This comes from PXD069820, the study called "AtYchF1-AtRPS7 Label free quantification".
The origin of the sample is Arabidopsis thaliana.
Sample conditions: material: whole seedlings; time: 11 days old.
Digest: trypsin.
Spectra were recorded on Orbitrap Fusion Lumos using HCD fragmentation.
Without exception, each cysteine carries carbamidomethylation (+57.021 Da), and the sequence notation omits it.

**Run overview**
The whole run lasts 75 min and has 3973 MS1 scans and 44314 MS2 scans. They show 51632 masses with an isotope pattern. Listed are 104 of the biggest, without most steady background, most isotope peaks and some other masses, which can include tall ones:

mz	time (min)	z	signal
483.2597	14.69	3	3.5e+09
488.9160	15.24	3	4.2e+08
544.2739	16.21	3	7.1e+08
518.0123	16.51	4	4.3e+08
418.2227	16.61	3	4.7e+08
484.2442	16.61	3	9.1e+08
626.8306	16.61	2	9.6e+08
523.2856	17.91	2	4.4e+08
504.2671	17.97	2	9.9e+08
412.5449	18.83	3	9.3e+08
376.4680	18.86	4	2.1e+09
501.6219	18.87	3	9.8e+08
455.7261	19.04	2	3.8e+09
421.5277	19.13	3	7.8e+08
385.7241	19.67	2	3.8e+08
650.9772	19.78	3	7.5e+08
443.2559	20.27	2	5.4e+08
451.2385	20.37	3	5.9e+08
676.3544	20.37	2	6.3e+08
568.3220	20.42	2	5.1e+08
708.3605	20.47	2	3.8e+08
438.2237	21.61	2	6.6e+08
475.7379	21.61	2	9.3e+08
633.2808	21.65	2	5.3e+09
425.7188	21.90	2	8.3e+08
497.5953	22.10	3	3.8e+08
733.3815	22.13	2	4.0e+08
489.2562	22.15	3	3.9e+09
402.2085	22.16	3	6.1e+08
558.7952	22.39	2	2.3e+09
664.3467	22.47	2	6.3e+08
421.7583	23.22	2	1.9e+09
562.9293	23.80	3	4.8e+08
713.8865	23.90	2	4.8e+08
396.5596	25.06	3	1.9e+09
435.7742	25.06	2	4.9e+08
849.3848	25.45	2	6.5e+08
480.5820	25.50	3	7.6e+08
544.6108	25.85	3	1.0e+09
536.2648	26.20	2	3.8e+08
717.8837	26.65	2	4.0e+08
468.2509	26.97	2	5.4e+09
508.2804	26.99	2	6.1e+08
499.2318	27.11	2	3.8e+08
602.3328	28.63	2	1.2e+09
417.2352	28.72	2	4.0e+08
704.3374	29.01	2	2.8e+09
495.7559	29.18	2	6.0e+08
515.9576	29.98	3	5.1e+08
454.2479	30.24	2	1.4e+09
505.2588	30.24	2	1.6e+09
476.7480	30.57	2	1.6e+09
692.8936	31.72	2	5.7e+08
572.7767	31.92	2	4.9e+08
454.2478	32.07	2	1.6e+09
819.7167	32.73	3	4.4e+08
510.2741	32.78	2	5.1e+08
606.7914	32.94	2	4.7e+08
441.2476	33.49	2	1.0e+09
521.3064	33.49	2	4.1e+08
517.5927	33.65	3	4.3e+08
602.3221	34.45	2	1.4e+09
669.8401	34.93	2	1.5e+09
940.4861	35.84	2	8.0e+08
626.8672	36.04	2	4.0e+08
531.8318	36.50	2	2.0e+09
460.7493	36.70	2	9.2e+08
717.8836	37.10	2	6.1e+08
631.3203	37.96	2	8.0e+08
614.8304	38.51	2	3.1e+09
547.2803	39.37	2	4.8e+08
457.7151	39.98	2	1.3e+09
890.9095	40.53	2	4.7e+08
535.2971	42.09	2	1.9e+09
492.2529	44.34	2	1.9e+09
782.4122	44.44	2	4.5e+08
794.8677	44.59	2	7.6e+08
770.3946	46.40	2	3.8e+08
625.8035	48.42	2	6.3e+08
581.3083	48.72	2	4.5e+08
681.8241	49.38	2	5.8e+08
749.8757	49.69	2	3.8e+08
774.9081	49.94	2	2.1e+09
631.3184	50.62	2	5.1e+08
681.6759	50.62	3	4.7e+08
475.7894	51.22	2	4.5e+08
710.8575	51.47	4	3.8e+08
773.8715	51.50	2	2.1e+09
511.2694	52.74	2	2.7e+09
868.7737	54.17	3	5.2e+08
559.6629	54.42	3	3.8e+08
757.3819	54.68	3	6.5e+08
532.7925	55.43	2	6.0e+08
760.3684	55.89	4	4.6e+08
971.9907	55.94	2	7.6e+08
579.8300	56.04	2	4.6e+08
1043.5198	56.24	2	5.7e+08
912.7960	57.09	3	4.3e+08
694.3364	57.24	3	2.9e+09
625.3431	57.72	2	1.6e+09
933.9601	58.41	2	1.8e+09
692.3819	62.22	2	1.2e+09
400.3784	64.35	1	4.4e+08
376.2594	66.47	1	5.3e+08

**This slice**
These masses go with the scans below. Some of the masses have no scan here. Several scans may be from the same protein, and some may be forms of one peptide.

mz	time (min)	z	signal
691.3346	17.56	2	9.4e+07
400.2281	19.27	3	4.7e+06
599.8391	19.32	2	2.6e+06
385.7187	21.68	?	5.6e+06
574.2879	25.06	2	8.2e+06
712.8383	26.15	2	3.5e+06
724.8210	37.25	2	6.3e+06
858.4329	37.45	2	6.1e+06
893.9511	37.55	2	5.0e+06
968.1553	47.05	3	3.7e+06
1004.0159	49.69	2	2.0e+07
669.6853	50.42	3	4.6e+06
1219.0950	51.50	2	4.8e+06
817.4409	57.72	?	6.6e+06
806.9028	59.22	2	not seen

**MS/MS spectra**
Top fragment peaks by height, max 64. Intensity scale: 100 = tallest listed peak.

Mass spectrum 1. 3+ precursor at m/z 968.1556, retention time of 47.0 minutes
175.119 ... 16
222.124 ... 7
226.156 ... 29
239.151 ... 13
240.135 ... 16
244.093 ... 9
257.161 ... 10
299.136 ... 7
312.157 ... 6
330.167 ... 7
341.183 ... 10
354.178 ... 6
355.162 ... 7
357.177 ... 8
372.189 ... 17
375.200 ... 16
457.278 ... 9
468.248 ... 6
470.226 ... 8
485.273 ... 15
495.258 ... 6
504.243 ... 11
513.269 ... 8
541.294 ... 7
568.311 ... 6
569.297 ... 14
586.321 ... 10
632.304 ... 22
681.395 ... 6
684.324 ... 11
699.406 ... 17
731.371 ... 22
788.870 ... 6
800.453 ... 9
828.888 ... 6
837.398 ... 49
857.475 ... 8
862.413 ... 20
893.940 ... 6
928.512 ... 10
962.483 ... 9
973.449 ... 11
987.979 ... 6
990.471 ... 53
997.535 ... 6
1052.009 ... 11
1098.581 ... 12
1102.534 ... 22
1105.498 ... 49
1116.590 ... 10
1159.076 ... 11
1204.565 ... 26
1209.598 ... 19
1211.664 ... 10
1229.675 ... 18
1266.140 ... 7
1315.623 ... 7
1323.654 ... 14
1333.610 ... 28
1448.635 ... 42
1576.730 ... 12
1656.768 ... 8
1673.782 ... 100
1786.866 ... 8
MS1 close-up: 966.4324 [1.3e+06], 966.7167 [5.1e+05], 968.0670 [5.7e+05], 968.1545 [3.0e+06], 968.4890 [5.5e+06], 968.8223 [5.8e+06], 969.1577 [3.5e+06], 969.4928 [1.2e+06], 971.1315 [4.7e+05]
Sequences that fit: {"KQDITITGASTLPKDEVDQMVQEAER": 0.99}
Source protein: Heat shock 70 kDa protein 6, chloroplastic (HSP70-6, Q9STW6)
Peaks accounted for: 175.119 [y1]; 226.156 [PK internal]; 239.151 [b2-H2O]; 240.135 [b2-NH3]; 244.093 [QD internal]; 257.161 [b2]; 312.157 [DIT-H2O internal]; 330.167 [DIT internal]; 341.183 [PKD internal]; 354.178 [b3-H2O]; 355.162 [b3-NH3]; 357.177 [QDI internal]; 372.189 [b3]; 375.200 [y3]; 457.278 [a4]; 468.248 [b4-NH3]; 470.226 [PKDE internal]; 485.273 [b4]; 504.243 [y4]; 568.311 [b5-H2O]; 569.297 [b5-NH3]; 586.321 [b5]; 632.304 [y5]; 681.395 [b6-H2O]; 684.324 [PKDEVD internal]; 699.406 [b6]; 731.371 [y6]; 788.870 [y13^2]; 800.453 [b7]; 828.888 [y14-NH3^2]; 837.398 [y14^2]; 857.475 [b8]; 862.413 [y7]; 893.940 [y15^2]; 928.512 [b9]; 962.483 [p-NH3^3]; 973.449 [y8-NH3]; 987.979 [y17^2]; 990.471 [y8]; 997.535 [b10-H2O]; 1052.009 [y19^2]; 1098.581 [b11-H2O]; 1102.534 [y20^2]; 1105.498 [y9]; 1116.590 [b11]; 1159.076 [y21^2]; 1204.565 [y10]; 1209.598 [y22^2]; 1211.664 [b12-H2O]; 1229.675 [b12]; 1266.140 [y23^2]; 1323.654 [y24^2]; 1333.610 [y11]; 1448.635 [y12]; 1576.730 [y13]; 1656.768 [y14-NH3]; 1673.782 [y14]; 1786.866 [y15]

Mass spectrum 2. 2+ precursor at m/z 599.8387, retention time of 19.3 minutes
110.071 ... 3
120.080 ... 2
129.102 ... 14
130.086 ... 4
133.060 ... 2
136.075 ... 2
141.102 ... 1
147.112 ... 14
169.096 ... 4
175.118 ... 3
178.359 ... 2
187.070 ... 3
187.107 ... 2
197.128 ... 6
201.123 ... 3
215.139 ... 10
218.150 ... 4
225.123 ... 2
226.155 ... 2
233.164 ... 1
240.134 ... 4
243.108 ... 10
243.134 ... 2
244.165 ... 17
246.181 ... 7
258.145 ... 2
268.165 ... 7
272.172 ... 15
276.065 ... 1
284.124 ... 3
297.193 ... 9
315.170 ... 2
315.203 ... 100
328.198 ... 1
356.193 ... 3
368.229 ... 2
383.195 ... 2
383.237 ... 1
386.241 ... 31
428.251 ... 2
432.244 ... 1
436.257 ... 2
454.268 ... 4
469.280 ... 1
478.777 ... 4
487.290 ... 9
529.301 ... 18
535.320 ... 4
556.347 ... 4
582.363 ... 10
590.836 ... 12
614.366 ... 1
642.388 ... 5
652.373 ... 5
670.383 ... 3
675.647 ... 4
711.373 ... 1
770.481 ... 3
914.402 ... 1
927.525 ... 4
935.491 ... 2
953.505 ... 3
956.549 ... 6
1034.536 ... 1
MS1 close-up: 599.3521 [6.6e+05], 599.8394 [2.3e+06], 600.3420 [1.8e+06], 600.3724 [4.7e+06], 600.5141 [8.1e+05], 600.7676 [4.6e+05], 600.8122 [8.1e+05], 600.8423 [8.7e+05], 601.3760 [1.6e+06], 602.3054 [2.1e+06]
Sequences that fit: {"ELGEKIPGEVK": 0.99}
Source protein: Heat shock 70 kDa protein 6, chloroplastic (HSP70-6, Q9STW6)
Peaks accounted for: 129.102 [y1-H2O]; 130.086 [y1-NH3]; 147.112 [y1]; 215.139 [a2]; 225.123 [b2-H2O]; 243.134 [b2]; 246.181 [y2]; 268.165 [IPG internal]; 284.124 [PGE internal]; 315.170 [GEK internal]; 383.195 [PGEV internal]; 428.251 [LGEK internal]; 432.244 [y4]; 478.777 [y9^2]; 529.301 [y5]; 535.320 [y10^2]; 590.836 [p-H2O^2]; 642.388 [y6]; 652.373 [b6-H2O]; 670.383 [b6]; 770.481 [y7]; 935.491 [b9-H2O]; 953.505 [b9]; 956.549 [y9]; 1034.536 [b10-H2O]

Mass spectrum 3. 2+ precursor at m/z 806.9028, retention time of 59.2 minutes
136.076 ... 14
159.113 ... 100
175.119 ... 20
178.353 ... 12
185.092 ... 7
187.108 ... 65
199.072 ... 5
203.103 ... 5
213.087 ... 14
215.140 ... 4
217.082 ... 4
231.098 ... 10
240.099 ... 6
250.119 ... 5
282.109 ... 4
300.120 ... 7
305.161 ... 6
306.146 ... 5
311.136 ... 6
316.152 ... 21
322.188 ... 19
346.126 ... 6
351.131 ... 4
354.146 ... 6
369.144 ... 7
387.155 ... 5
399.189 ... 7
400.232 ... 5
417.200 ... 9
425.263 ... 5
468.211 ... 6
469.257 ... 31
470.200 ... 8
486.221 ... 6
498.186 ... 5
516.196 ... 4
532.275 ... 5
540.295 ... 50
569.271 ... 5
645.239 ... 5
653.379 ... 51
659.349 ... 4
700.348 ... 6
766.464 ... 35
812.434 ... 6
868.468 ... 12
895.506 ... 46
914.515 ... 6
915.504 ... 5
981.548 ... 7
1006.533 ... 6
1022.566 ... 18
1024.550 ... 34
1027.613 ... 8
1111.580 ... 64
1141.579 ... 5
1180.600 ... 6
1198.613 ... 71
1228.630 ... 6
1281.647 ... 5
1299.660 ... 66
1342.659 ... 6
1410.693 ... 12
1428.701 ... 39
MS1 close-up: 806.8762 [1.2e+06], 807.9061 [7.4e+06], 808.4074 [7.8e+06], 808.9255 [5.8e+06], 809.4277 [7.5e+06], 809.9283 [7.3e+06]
Sequences that fit: unidentified

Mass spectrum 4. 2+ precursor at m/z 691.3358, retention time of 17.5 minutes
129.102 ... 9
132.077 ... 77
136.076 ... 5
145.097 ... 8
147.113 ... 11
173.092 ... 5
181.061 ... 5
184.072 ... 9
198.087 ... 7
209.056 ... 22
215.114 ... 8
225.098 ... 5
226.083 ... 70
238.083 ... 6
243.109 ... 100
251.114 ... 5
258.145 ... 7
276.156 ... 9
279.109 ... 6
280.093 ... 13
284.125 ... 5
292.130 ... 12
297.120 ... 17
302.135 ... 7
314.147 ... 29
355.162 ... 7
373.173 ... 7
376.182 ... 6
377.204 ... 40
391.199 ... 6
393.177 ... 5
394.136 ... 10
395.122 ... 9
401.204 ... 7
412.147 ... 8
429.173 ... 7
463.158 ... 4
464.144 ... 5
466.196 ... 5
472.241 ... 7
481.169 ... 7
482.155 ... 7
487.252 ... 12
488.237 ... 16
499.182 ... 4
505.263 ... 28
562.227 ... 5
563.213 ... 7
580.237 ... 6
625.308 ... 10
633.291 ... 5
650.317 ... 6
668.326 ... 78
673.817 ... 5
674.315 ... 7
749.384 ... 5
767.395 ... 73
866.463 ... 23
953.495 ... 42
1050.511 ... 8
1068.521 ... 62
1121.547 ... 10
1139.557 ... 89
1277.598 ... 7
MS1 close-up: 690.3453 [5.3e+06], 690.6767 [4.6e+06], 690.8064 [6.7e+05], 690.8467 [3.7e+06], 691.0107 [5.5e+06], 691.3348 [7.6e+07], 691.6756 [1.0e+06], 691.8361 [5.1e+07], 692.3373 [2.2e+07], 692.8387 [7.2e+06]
Sequences that fit: {"NQADSVVYQTEK": 0.99}
Source protein: Heat shock 70 kDa protein 6, chloroplastic (HSP70-6, Q9STW6) (or a close relative)
Peaks accounted for: 129.102 [y1-H2O]; 136.076 [immonium Y]; 147.113 [y1]; 215.114 [a2]; 225.098 [b2-H2O]; 226.083 [b2-NH3]; 243.109 [b2]; 258.145 [y2-H2O]; 276.156 [y2]; 284.125 [DSV-H2O internal]; 292.130 [YQ internal]; 297.120 [b3-NH3]; 302.135 [DSV internal]; 314.147 [b3]; 373.173 [ADSV internal]; 377.204 [y3]; 391.199 [VYQ internal]; 393.177 [YQT internal]; 401.204 [DSVV internal]; 412.147 [b4-NH3]; 429.173 [b4]; 487.252 [y4-H2O]; 488.237 [y4-NH3]; 499.182 [b5-NH3]; 505.263 [y4]; 625.308 [y11-H2O^2]; 650.317 [y5-H2O]; 668.326 [y5]; 749.384 [y6-H2O]; 767.395 [y6]; 866.463 [y7]; 953.495 [y8]; 1050.511 [y9-H2O]; 1068.521 [y9]; 1121.547 [y10-H2O]; 1139.557 [y10]

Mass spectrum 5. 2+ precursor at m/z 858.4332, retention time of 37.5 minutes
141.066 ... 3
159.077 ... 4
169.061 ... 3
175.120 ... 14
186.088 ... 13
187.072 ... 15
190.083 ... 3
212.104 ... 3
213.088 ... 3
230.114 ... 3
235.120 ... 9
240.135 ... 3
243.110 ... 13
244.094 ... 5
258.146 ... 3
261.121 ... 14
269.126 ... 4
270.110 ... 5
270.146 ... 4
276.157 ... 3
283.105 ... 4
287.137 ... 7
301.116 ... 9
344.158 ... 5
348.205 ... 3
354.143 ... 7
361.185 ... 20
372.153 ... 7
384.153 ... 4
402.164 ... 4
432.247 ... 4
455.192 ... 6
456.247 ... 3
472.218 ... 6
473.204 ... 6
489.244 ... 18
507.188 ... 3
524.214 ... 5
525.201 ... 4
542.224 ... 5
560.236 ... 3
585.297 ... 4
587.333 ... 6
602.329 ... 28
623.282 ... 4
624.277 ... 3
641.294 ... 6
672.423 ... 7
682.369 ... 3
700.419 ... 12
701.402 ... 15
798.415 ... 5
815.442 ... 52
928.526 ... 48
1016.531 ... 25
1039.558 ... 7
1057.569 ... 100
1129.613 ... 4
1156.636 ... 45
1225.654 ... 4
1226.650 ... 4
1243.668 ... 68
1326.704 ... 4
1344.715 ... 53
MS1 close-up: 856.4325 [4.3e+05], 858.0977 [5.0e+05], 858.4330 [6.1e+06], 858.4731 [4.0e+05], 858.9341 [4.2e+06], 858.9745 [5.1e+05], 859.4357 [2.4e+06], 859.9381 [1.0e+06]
Sequences that fit: {"ADGQTSVEINVLQGER": 0.99}
Source protein: Heat shock 70 kDa protein 6, chloroplastic (HSP70-6, Q9STW6) (or a close relative)
Peaks accounted for: 159.077 [a2]; 169.061 [b2-H2O]; 175.120 [y1]; 186.088 [GQ internal]; 187.072 [b2]; 212.104 [QT-H2O internal]; 230.114 [QT internal]; 244.094 [b3]; 287.137 [y2-NH3]; 301.116 [DGQ internal]; 344.158 [y3-NH3]; 354.143 [b4-H2O]; 361.185 [y3]; 372.153 [b4]; 402.164 [DGQT internal]; 455.192 [b5-H2O]; 456.247 [VEIN internal]; 472.218 [y4-NH3]; 473.204 [b5]; 489.244 [y4]; 542.224 [b6-H2O]; 560.236 [b6]; 585.297 [y5-NH3]; 602.329 [y5]; 641.294 [b7-H2O]; 701.402 [y6]; 798.415 [y7-NH3]; 815.442 [y7]; 928.526 [y8]; 1039.558 [y9-H2O]; 1057.569 [y9]; 1156.636 [y10]; 1225.654 [y11-H2O]; 1226.650 [y11-NH3]; 1243.668 [y11]; 1326.704 [y12-H2O]; 1344.715 [y12]

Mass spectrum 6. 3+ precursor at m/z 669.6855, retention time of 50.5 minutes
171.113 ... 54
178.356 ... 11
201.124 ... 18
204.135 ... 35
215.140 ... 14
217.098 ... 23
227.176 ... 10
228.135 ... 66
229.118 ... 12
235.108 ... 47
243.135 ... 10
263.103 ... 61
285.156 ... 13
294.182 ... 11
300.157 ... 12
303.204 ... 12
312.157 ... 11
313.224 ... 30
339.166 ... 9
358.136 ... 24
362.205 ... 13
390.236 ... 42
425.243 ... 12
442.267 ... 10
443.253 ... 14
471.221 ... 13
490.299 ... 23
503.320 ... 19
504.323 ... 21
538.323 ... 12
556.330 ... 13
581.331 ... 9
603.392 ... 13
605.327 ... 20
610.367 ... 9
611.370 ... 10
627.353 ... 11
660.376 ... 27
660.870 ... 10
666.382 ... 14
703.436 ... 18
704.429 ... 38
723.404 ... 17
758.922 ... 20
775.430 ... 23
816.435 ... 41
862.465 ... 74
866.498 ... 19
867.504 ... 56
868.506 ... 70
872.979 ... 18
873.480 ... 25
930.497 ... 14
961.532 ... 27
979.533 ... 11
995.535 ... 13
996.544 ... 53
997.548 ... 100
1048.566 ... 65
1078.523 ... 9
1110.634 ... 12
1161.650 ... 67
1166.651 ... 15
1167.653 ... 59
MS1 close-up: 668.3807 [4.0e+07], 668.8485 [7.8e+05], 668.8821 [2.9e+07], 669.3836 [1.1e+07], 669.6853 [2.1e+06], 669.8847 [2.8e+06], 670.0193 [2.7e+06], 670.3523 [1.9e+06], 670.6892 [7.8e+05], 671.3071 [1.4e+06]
Sequences that fit: {"FDIDANGILSVSAVDKGTGK": 0.99}
Source protein: Heat shock 70 kDa protein 6, chloroplastic (HSP70-6, Q9STW6)
Peaks accounted for: 204.135 [y2]; 235.108 [a2]; 263.103 [b2]; 285.156 [NGI internal]; 300.157 [IDA internal]; 358.136 [DANG internal]; 362.205 [y4]; 490.299 [y5]; 581.331 [y12^2]; 605.327 [y6]; 666.382 [y14^2]; 723.404 [y15^2]; 758.922 [y16^2]; 775.430 [y8]; 816.435 [y17^2]; 862.465 [y9]; 872.979 [y18^2]; 873.480 [y18^2+i]; 930.497 [y19^2]; 961.532 [y10]; 1048.566 [y11]; 1161.650 [y12]
Probable second peptide in the scan: GLGLEYTVISVGK (2+), giving 171.113 [b2]; 228.135 [b3]; 303.204 [y3]; 390.236 [y4]; 503.320 [y5]; 703.436 [y7]; 866.498 [y8]

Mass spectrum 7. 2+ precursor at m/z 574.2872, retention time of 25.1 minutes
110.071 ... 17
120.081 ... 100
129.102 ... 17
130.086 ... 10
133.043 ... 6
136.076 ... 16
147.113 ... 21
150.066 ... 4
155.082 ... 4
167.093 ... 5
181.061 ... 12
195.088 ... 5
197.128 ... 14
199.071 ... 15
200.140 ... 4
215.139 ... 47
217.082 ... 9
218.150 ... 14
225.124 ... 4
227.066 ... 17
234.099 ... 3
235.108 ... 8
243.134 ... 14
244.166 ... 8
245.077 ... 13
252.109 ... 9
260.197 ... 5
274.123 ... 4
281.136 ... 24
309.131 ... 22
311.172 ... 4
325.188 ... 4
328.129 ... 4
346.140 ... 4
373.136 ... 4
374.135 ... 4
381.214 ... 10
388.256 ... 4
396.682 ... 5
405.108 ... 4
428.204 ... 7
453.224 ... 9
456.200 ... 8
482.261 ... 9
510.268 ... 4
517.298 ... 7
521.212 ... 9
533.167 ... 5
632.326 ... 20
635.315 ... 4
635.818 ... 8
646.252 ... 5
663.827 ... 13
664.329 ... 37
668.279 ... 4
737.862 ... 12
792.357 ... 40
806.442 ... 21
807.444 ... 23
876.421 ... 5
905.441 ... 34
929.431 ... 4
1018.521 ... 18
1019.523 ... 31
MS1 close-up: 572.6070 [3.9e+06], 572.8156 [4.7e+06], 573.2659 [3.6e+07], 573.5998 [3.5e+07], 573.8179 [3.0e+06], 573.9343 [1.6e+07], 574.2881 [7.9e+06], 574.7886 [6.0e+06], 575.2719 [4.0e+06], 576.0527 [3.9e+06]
Sequences that fit: {"EILCDEQLK": 0.99}
Source protein: hypothetical protein (At2g35605, A0A178VYP2)
Peaks accounted for: 129.102 [y1-H2O]; 130.086 [y1-NH3]; 133.043 [immonium C(cam)]; 147.113 [y1]; 215.139 [a2]; 225.124 [b2-H2O]; 243.134 [b2]; 260.197 [y2]; 373.136 [DEQ internal]; 388.256 [y3]; 396.682 [y6^2]; 405.108 [CDE internal]; 453.224 [y7^2]; 517.298 [y4]; 533.167 [CDEQ internal]; 632.326 [y5]; 792.357 [y6]; 905.441 [y7]; 1018.521 [y8]

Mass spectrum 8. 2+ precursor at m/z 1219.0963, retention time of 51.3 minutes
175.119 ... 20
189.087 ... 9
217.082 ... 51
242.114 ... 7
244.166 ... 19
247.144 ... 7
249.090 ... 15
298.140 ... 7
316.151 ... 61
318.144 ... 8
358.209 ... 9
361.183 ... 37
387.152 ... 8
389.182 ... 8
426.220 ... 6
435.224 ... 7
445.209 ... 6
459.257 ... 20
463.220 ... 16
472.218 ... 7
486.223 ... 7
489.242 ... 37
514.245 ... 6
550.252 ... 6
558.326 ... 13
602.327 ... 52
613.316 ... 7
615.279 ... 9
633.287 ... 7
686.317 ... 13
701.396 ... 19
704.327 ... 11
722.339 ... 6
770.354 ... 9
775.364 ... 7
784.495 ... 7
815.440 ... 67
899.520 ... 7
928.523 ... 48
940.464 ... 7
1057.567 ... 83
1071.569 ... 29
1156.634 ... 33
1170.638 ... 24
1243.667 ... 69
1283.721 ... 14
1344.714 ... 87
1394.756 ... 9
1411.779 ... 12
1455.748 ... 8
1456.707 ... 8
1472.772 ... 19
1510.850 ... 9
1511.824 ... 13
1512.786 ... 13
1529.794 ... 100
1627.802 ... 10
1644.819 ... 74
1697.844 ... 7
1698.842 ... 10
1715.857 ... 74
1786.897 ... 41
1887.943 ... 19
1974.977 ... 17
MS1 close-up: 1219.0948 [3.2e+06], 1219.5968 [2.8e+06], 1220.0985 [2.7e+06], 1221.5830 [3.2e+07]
Against scan 5, the neutral mass is about 721.33 Da heavier. Recurring here: scan 5's y5, y6, y7, y8, y9, y10, y11 and y12.
Sequences that fit: {"SEVFSTAADGQTSVEINVLQGER": 0.99}
Source protein: Heat shock 70 kDa protein 6, chloroplastic (HSP70-6, Q9STW6) (or a close relative)
Peaks accounted for: 175.119 [y1]; 189.087 [a2]; 217.082 [b2]; 247.144 [VF internal]; 298.140 [b3-H2O]; 316.151 [b3]; 361.183 [y3]; 435.224 [a4]; 445.209 [b4-H2O]; 463.220 [b4]; 472.218 [y4-NH3]; 489.242 [y4]; 550.252 [b5]; 602.327 [y5]; 633.287 [b6-H2O]; 701.396 [y6]; 704.327 [b7-H2O]; 722.339 [b7]; 775.364 [b8-H2O]; 815.440 [y7]; 928.523 [y8]; 1057.567 [y9]; 1156.634 [y10]; 1243.667 [y11]; 1344.714 [y12]; 1455.748 [y13-NH3]; 1472.772 [y13]; 1529.794 [y14]; 1627.802 [y15-NH3]; 1644.819 [y15]; 1697.844 [y16-H2O]; 1698.842 [y16-NH3]; 1715.857 [y16]; 1786.897 [y17]; 1887.943 [y18]; 1974.977 [y19]

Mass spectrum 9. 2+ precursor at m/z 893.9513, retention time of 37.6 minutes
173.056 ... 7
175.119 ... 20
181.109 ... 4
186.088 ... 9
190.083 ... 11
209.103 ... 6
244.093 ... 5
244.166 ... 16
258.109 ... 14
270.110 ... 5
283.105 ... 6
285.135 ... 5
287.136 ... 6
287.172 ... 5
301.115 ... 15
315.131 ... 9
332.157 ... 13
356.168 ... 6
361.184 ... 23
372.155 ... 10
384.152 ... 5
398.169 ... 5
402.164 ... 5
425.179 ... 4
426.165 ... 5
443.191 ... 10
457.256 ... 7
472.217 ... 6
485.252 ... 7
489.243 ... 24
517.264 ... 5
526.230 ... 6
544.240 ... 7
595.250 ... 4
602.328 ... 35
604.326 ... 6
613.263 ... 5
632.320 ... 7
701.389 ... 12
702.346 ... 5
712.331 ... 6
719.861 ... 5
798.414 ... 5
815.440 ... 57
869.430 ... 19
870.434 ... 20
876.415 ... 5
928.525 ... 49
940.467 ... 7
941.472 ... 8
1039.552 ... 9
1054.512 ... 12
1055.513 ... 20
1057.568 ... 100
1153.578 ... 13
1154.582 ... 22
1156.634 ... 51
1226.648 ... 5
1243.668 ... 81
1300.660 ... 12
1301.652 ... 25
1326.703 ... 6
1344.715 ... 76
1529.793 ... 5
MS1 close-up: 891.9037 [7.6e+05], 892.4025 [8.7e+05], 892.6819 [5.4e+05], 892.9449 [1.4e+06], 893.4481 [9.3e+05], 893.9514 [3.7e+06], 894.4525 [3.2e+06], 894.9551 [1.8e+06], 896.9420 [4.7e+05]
Against scan 5, this peptide measures about 71.04 Da heavier. Shared peaks include scan 5's y5, y6, y7, y8, y9, y10, y11 and y12. Moved by the same mass: that scan's b2 to 258.109 (b3 here), b3 to 315.131 (b4 here), b4 to 443.191 (b5 here), b5 to 544.240 (b6 here).
Sequences that fit: {"AADGQTSVEINVLQGER": 0.99}
Source protein: Heat shock 70 kDa protein 6, chloroplastic (HSP70-6, Q9STW6) (or a close relative)
Peaks accounted for: 173.056 [DG internal]; 175.119 [y1]; 186.088 [GQ internal]; 244.093 [ADG internal]; 258.109 [b3]; 287.136 [y2-NH3]; 301.115 [DGQ internal]; 315.131 [b4]; 361.184 [y3]; 372.155 [ADGQ internal]; 402.164 [DGQT internal]; 425.179 [b5-H2O]; 426.165 [b5-NH3]; 443.191 [b5]; 472.217 [y4-NH3]; 489.243 [y4]; 526.230 [b6-H2O]; 544.240 [b6]; 602.328 [y5]; 613.263 [b7-H2O]; 701.389 [y6]; 712.331 [b8-H2O]; 798.414 [y7-NH3]; 815.440 [y7]; 928.525 [y8]; 1039.552 [y9-H2O]; 1057.568 [y9]; 1156.634 [y10]; 1226.648 [y11-NH3]; 1243.668 [y11]; 1326.703 [y12-H2O]; 1344.715 [y12]; 1529.793 [y14]

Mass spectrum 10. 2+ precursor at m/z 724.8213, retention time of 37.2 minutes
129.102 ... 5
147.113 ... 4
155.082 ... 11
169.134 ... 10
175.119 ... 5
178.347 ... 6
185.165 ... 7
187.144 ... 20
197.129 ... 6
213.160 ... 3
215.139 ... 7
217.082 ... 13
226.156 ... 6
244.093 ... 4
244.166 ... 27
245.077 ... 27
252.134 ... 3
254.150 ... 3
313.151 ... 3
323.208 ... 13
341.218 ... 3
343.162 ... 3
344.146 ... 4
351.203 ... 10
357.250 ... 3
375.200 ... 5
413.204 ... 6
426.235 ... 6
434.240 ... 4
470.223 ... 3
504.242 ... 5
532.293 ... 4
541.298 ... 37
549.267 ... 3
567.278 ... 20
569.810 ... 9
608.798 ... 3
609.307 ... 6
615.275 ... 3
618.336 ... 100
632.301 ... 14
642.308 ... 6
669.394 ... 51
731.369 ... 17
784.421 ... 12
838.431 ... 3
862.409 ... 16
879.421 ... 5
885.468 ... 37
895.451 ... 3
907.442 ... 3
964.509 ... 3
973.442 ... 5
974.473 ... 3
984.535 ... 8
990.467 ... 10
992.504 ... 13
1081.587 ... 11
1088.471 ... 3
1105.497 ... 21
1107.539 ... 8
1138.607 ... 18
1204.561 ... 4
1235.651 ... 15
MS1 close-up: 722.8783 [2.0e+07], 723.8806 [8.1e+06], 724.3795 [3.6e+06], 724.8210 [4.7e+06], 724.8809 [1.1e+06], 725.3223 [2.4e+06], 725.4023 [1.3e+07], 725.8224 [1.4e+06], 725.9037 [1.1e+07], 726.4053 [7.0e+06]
Relative to scan 1, the neutral mass is about 1453.82 Da lighter. The peaks in common include scan 1's y3, y4, y5, y6, y7, y8, y9 and y10.
Sequences that fit: {"DEVDQMVQEAER": 0.99}
Source protein: Heat shock 70 kDa protein 6, chloroplastic (HSP70-6, Q9STW6)
Peaks accounted for: 175.119 [y1]; 217.082 [a2]; 245.077 [b2]; 343.162 [VDQ internal]; 344.146 [b3]; 375.200 [y3]; 504.242 [y4]; 615.275 [y5-NH3]; 632.301 [y5]; 731.369 [y6]; 862.409 [y7]; 973.442 [y8-NH3]; 990.467 [y8]; 1088.471 [y9-NH3]; 1105.497 [y9]; 1204.561 [y10]
Probable second peptide in the scan: TLPGPVTDPSQLPK (2+), giving 147.113 [y1]; 215.139 [b2]; 244.166 [y2]; 357.250 [y3]; 669.394 [y6]; 784.421 [y7]; 885.468 [y8]; 984.535 [y9]; 1081.587 [y10]; 1138.607 [y11]

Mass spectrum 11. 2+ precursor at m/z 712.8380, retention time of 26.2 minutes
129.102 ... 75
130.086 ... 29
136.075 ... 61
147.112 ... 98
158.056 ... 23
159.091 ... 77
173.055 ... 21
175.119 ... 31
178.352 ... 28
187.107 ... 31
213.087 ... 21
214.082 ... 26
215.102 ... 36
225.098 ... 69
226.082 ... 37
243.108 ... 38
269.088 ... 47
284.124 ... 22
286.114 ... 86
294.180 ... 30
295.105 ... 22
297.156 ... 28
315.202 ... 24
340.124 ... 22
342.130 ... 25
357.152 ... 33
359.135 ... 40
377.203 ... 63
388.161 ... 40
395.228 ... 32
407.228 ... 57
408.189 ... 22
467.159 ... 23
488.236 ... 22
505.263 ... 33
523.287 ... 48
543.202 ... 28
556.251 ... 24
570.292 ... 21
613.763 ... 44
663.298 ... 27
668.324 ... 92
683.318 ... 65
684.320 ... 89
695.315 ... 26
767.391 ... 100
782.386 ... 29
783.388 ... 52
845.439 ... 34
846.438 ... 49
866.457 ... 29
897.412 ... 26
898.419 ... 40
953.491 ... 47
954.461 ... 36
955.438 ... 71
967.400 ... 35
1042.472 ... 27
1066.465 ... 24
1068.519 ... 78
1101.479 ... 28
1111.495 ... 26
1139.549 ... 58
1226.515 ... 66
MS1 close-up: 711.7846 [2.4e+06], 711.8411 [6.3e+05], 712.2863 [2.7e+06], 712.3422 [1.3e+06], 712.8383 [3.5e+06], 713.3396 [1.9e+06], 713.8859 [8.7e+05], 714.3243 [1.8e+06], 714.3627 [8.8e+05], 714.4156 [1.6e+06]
Compared with scan 4, the neutral mass is about 43.00 Da heavier. Recurring here: scan 4's y3, y4, y5, y6, y7, y8, y9 and y10. Shifted by that mass: scan 4's b2 to 286.114, b3 to 357.152.
Sequences that fit: {"[+43.0058]-NQADSVVYQTEK": 0.75, "none of these": 0.25}
Source protein: Heat shock 70 kDa protein 6, chloroplastic (HSP70-6, Q9STW6) (or a close relative), if the peptide is right
Peaks accounted for: 129.102 [y1-H2O]; 130.086 [y1-NH3]; 136.075 [immonium Y]; 147.112 [y1]; 158.056 [b1]; 269.088 [b2-NH3]; 286.114 [b2]; 340.124 [b3-NH3]; 357.152 [b3]; 377.203 [y3]; 488.236 [y4-NH3]; 505.263 [y4]; 668.324 [y5]; 767.391 [y6]; 866.457 [y7]; 953.491 [y8]; 1068.519 [y9]; 1139.549 [y10]

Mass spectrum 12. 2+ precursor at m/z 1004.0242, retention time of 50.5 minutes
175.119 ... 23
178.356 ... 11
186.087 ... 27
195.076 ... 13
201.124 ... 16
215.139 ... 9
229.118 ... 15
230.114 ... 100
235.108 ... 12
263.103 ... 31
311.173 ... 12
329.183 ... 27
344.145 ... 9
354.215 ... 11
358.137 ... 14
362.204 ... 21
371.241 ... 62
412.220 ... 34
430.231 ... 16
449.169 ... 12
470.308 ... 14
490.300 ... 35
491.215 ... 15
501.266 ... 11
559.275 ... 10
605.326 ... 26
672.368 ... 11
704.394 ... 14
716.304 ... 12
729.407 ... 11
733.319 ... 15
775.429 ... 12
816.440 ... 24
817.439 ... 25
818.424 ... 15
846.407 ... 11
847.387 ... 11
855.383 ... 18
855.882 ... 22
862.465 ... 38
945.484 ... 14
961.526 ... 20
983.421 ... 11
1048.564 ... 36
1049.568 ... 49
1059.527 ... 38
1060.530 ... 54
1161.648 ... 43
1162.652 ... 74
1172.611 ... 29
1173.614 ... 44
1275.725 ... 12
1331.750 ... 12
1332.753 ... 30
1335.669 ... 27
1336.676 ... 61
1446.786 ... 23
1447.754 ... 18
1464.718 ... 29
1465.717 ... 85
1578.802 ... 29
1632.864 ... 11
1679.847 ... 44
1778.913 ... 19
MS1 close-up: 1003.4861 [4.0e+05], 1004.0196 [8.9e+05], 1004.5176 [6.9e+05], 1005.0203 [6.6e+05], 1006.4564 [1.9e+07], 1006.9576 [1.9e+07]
Same neutral mass as scan 6, at another charge and at about the same time. The peaks in common include that scan's y5, y6, y8, y9, y10, y11, y12 and y17^2.
Sequences that fit: {"FDIDANGILSVSAVDKGTGK": 0.99}
Source protein: Heat shock 70 kDa protein 6, chloroplastic (HSP70-6, Q9STW6)
Peaks accounted for: 235.108 [a2]; 263.103 [b2]; 344.145 [DID internal]; 358.137 [DANG internal]; 362.204 [y4]; 490.300 [y5]; 491.215 [b4]; 605.326 [y6]; 704.394 [y7]; 733.319 [b7]; 775.429 [y8]; 816.440 [y17^2]; 846.407 [b8]; 862.465 [y9]; 961.526 [y10]; 1048.564 [y11]; 1161.648 [y12]; 1331.750 [y14]

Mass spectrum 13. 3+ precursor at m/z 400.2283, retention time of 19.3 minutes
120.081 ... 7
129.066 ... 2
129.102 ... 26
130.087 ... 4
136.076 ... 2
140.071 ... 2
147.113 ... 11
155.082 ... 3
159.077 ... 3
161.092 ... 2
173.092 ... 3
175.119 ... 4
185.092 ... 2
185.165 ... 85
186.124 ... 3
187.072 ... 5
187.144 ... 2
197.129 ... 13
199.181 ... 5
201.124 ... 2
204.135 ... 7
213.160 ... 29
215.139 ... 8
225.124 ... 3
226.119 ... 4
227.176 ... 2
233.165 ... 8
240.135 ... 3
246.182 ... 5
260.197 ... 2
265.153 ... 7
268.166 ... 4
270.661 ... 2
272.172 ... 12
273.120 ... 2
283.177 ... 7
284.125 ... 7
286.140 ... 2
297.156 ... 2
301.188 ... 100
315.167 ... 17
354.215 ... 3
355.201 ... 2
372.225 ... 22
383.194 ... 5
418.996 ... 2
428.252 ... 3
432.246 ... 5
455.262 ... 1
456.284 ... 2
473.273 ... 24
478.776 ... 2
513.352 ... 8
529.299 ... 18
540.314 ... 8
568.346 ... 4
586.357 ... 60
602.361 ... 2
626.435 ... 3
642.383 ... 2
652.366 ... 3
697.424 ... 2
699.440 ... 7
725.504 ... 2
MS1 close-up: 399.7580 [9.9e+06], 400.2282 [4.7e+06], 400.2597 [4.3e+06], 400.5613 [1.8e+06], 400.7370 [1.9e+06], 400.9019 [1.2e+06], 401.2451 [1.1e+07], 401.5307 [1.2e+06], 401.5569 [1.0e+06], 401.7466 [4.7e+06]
Same neutral mass as scan 2, at another charge and at about the same time. The peaks in common include that scan's y1, y2, y4, y5, y6 and y9^2.
Sequences that fit: {"ELGEKIPGEVK": 0.90}
Source protein: Heat shock 70 kDa protein 6, chloroplastic (HSP70-6, Q9STW6)
Peaks accounted for: 129.102 [y1-H2O]; 130.087 [y1-NH3]; 147.113 [y1]; 215.139 [a2]; 225.124 [b2-H2O]; 246.182 [y2]; 265.153 [y5^2]; 432.246 [y4]; 478.776 [y9^2]; 529.299 [y5]; 642.383 [y6]; 652.366 [b6-H2O]
Probable second peptide in the scan: VIITAPGK (2+), giving 204.135 [y2]; 213.160 [b2]; 301.188 [y3]; 372.225 [y4]; 473.273 [y5]; 586.357 [y6]; 699.440 [y7]

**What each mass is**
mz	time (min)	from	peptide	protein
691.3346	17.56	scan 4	NQADSVVYQTEK	HSP70-6 (or a close relative)
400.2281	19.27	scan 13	ELGEKIPGEVK	HSP70-6
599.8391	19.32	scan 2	ELGEKIPGEVK	HSP70-6
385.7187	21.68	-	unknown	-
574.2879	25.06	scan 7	EILCDEQLK	hypothetical protein (A0A178VYP2)
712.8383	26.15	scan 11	[+43.0058]-NQADSVVYQTEK (uncertain)	HSP70-6 (or a close relative), if the peptide is right
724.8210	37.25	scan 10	DEVDQMVQEAER	HSP70-6
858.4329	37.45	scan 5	ADGQTSVEINVLQGER	HSP70-6 (or a close relative)
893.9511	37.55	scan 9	AADGQTSVEINVLQGER	HSP70-6 (or a close relative)
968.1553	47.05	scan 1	KQDITITGASTLPKDEVDQMVQEAER	HSP70-6
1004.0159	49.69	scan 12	FDIDANGILSVSAVDKGTGK	HSP70-6
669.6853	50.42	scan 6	FDIDANGILSVSAVDKGTGK	HSP70-6
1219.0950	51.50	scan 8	SEVFSTAADGQTSVEINVLQGER	HSP70-6 (or a close relative)
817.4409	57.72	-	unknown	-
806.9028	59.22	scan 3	unknown	-

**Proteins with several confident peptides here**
- Scans 1, 2, 4, 5, 6, 8, 9, 10, 12 and 13: 8 peptides of Heat shock 70 kDa protein 6, chloroplastic (HSP70-6, Q9STW6). These scans cover residues 494-516, 547-592, 608-619 and 623-633 of its 718 residues. 4 of the peptides could also come from a close relative. Scan 11 may belong here too.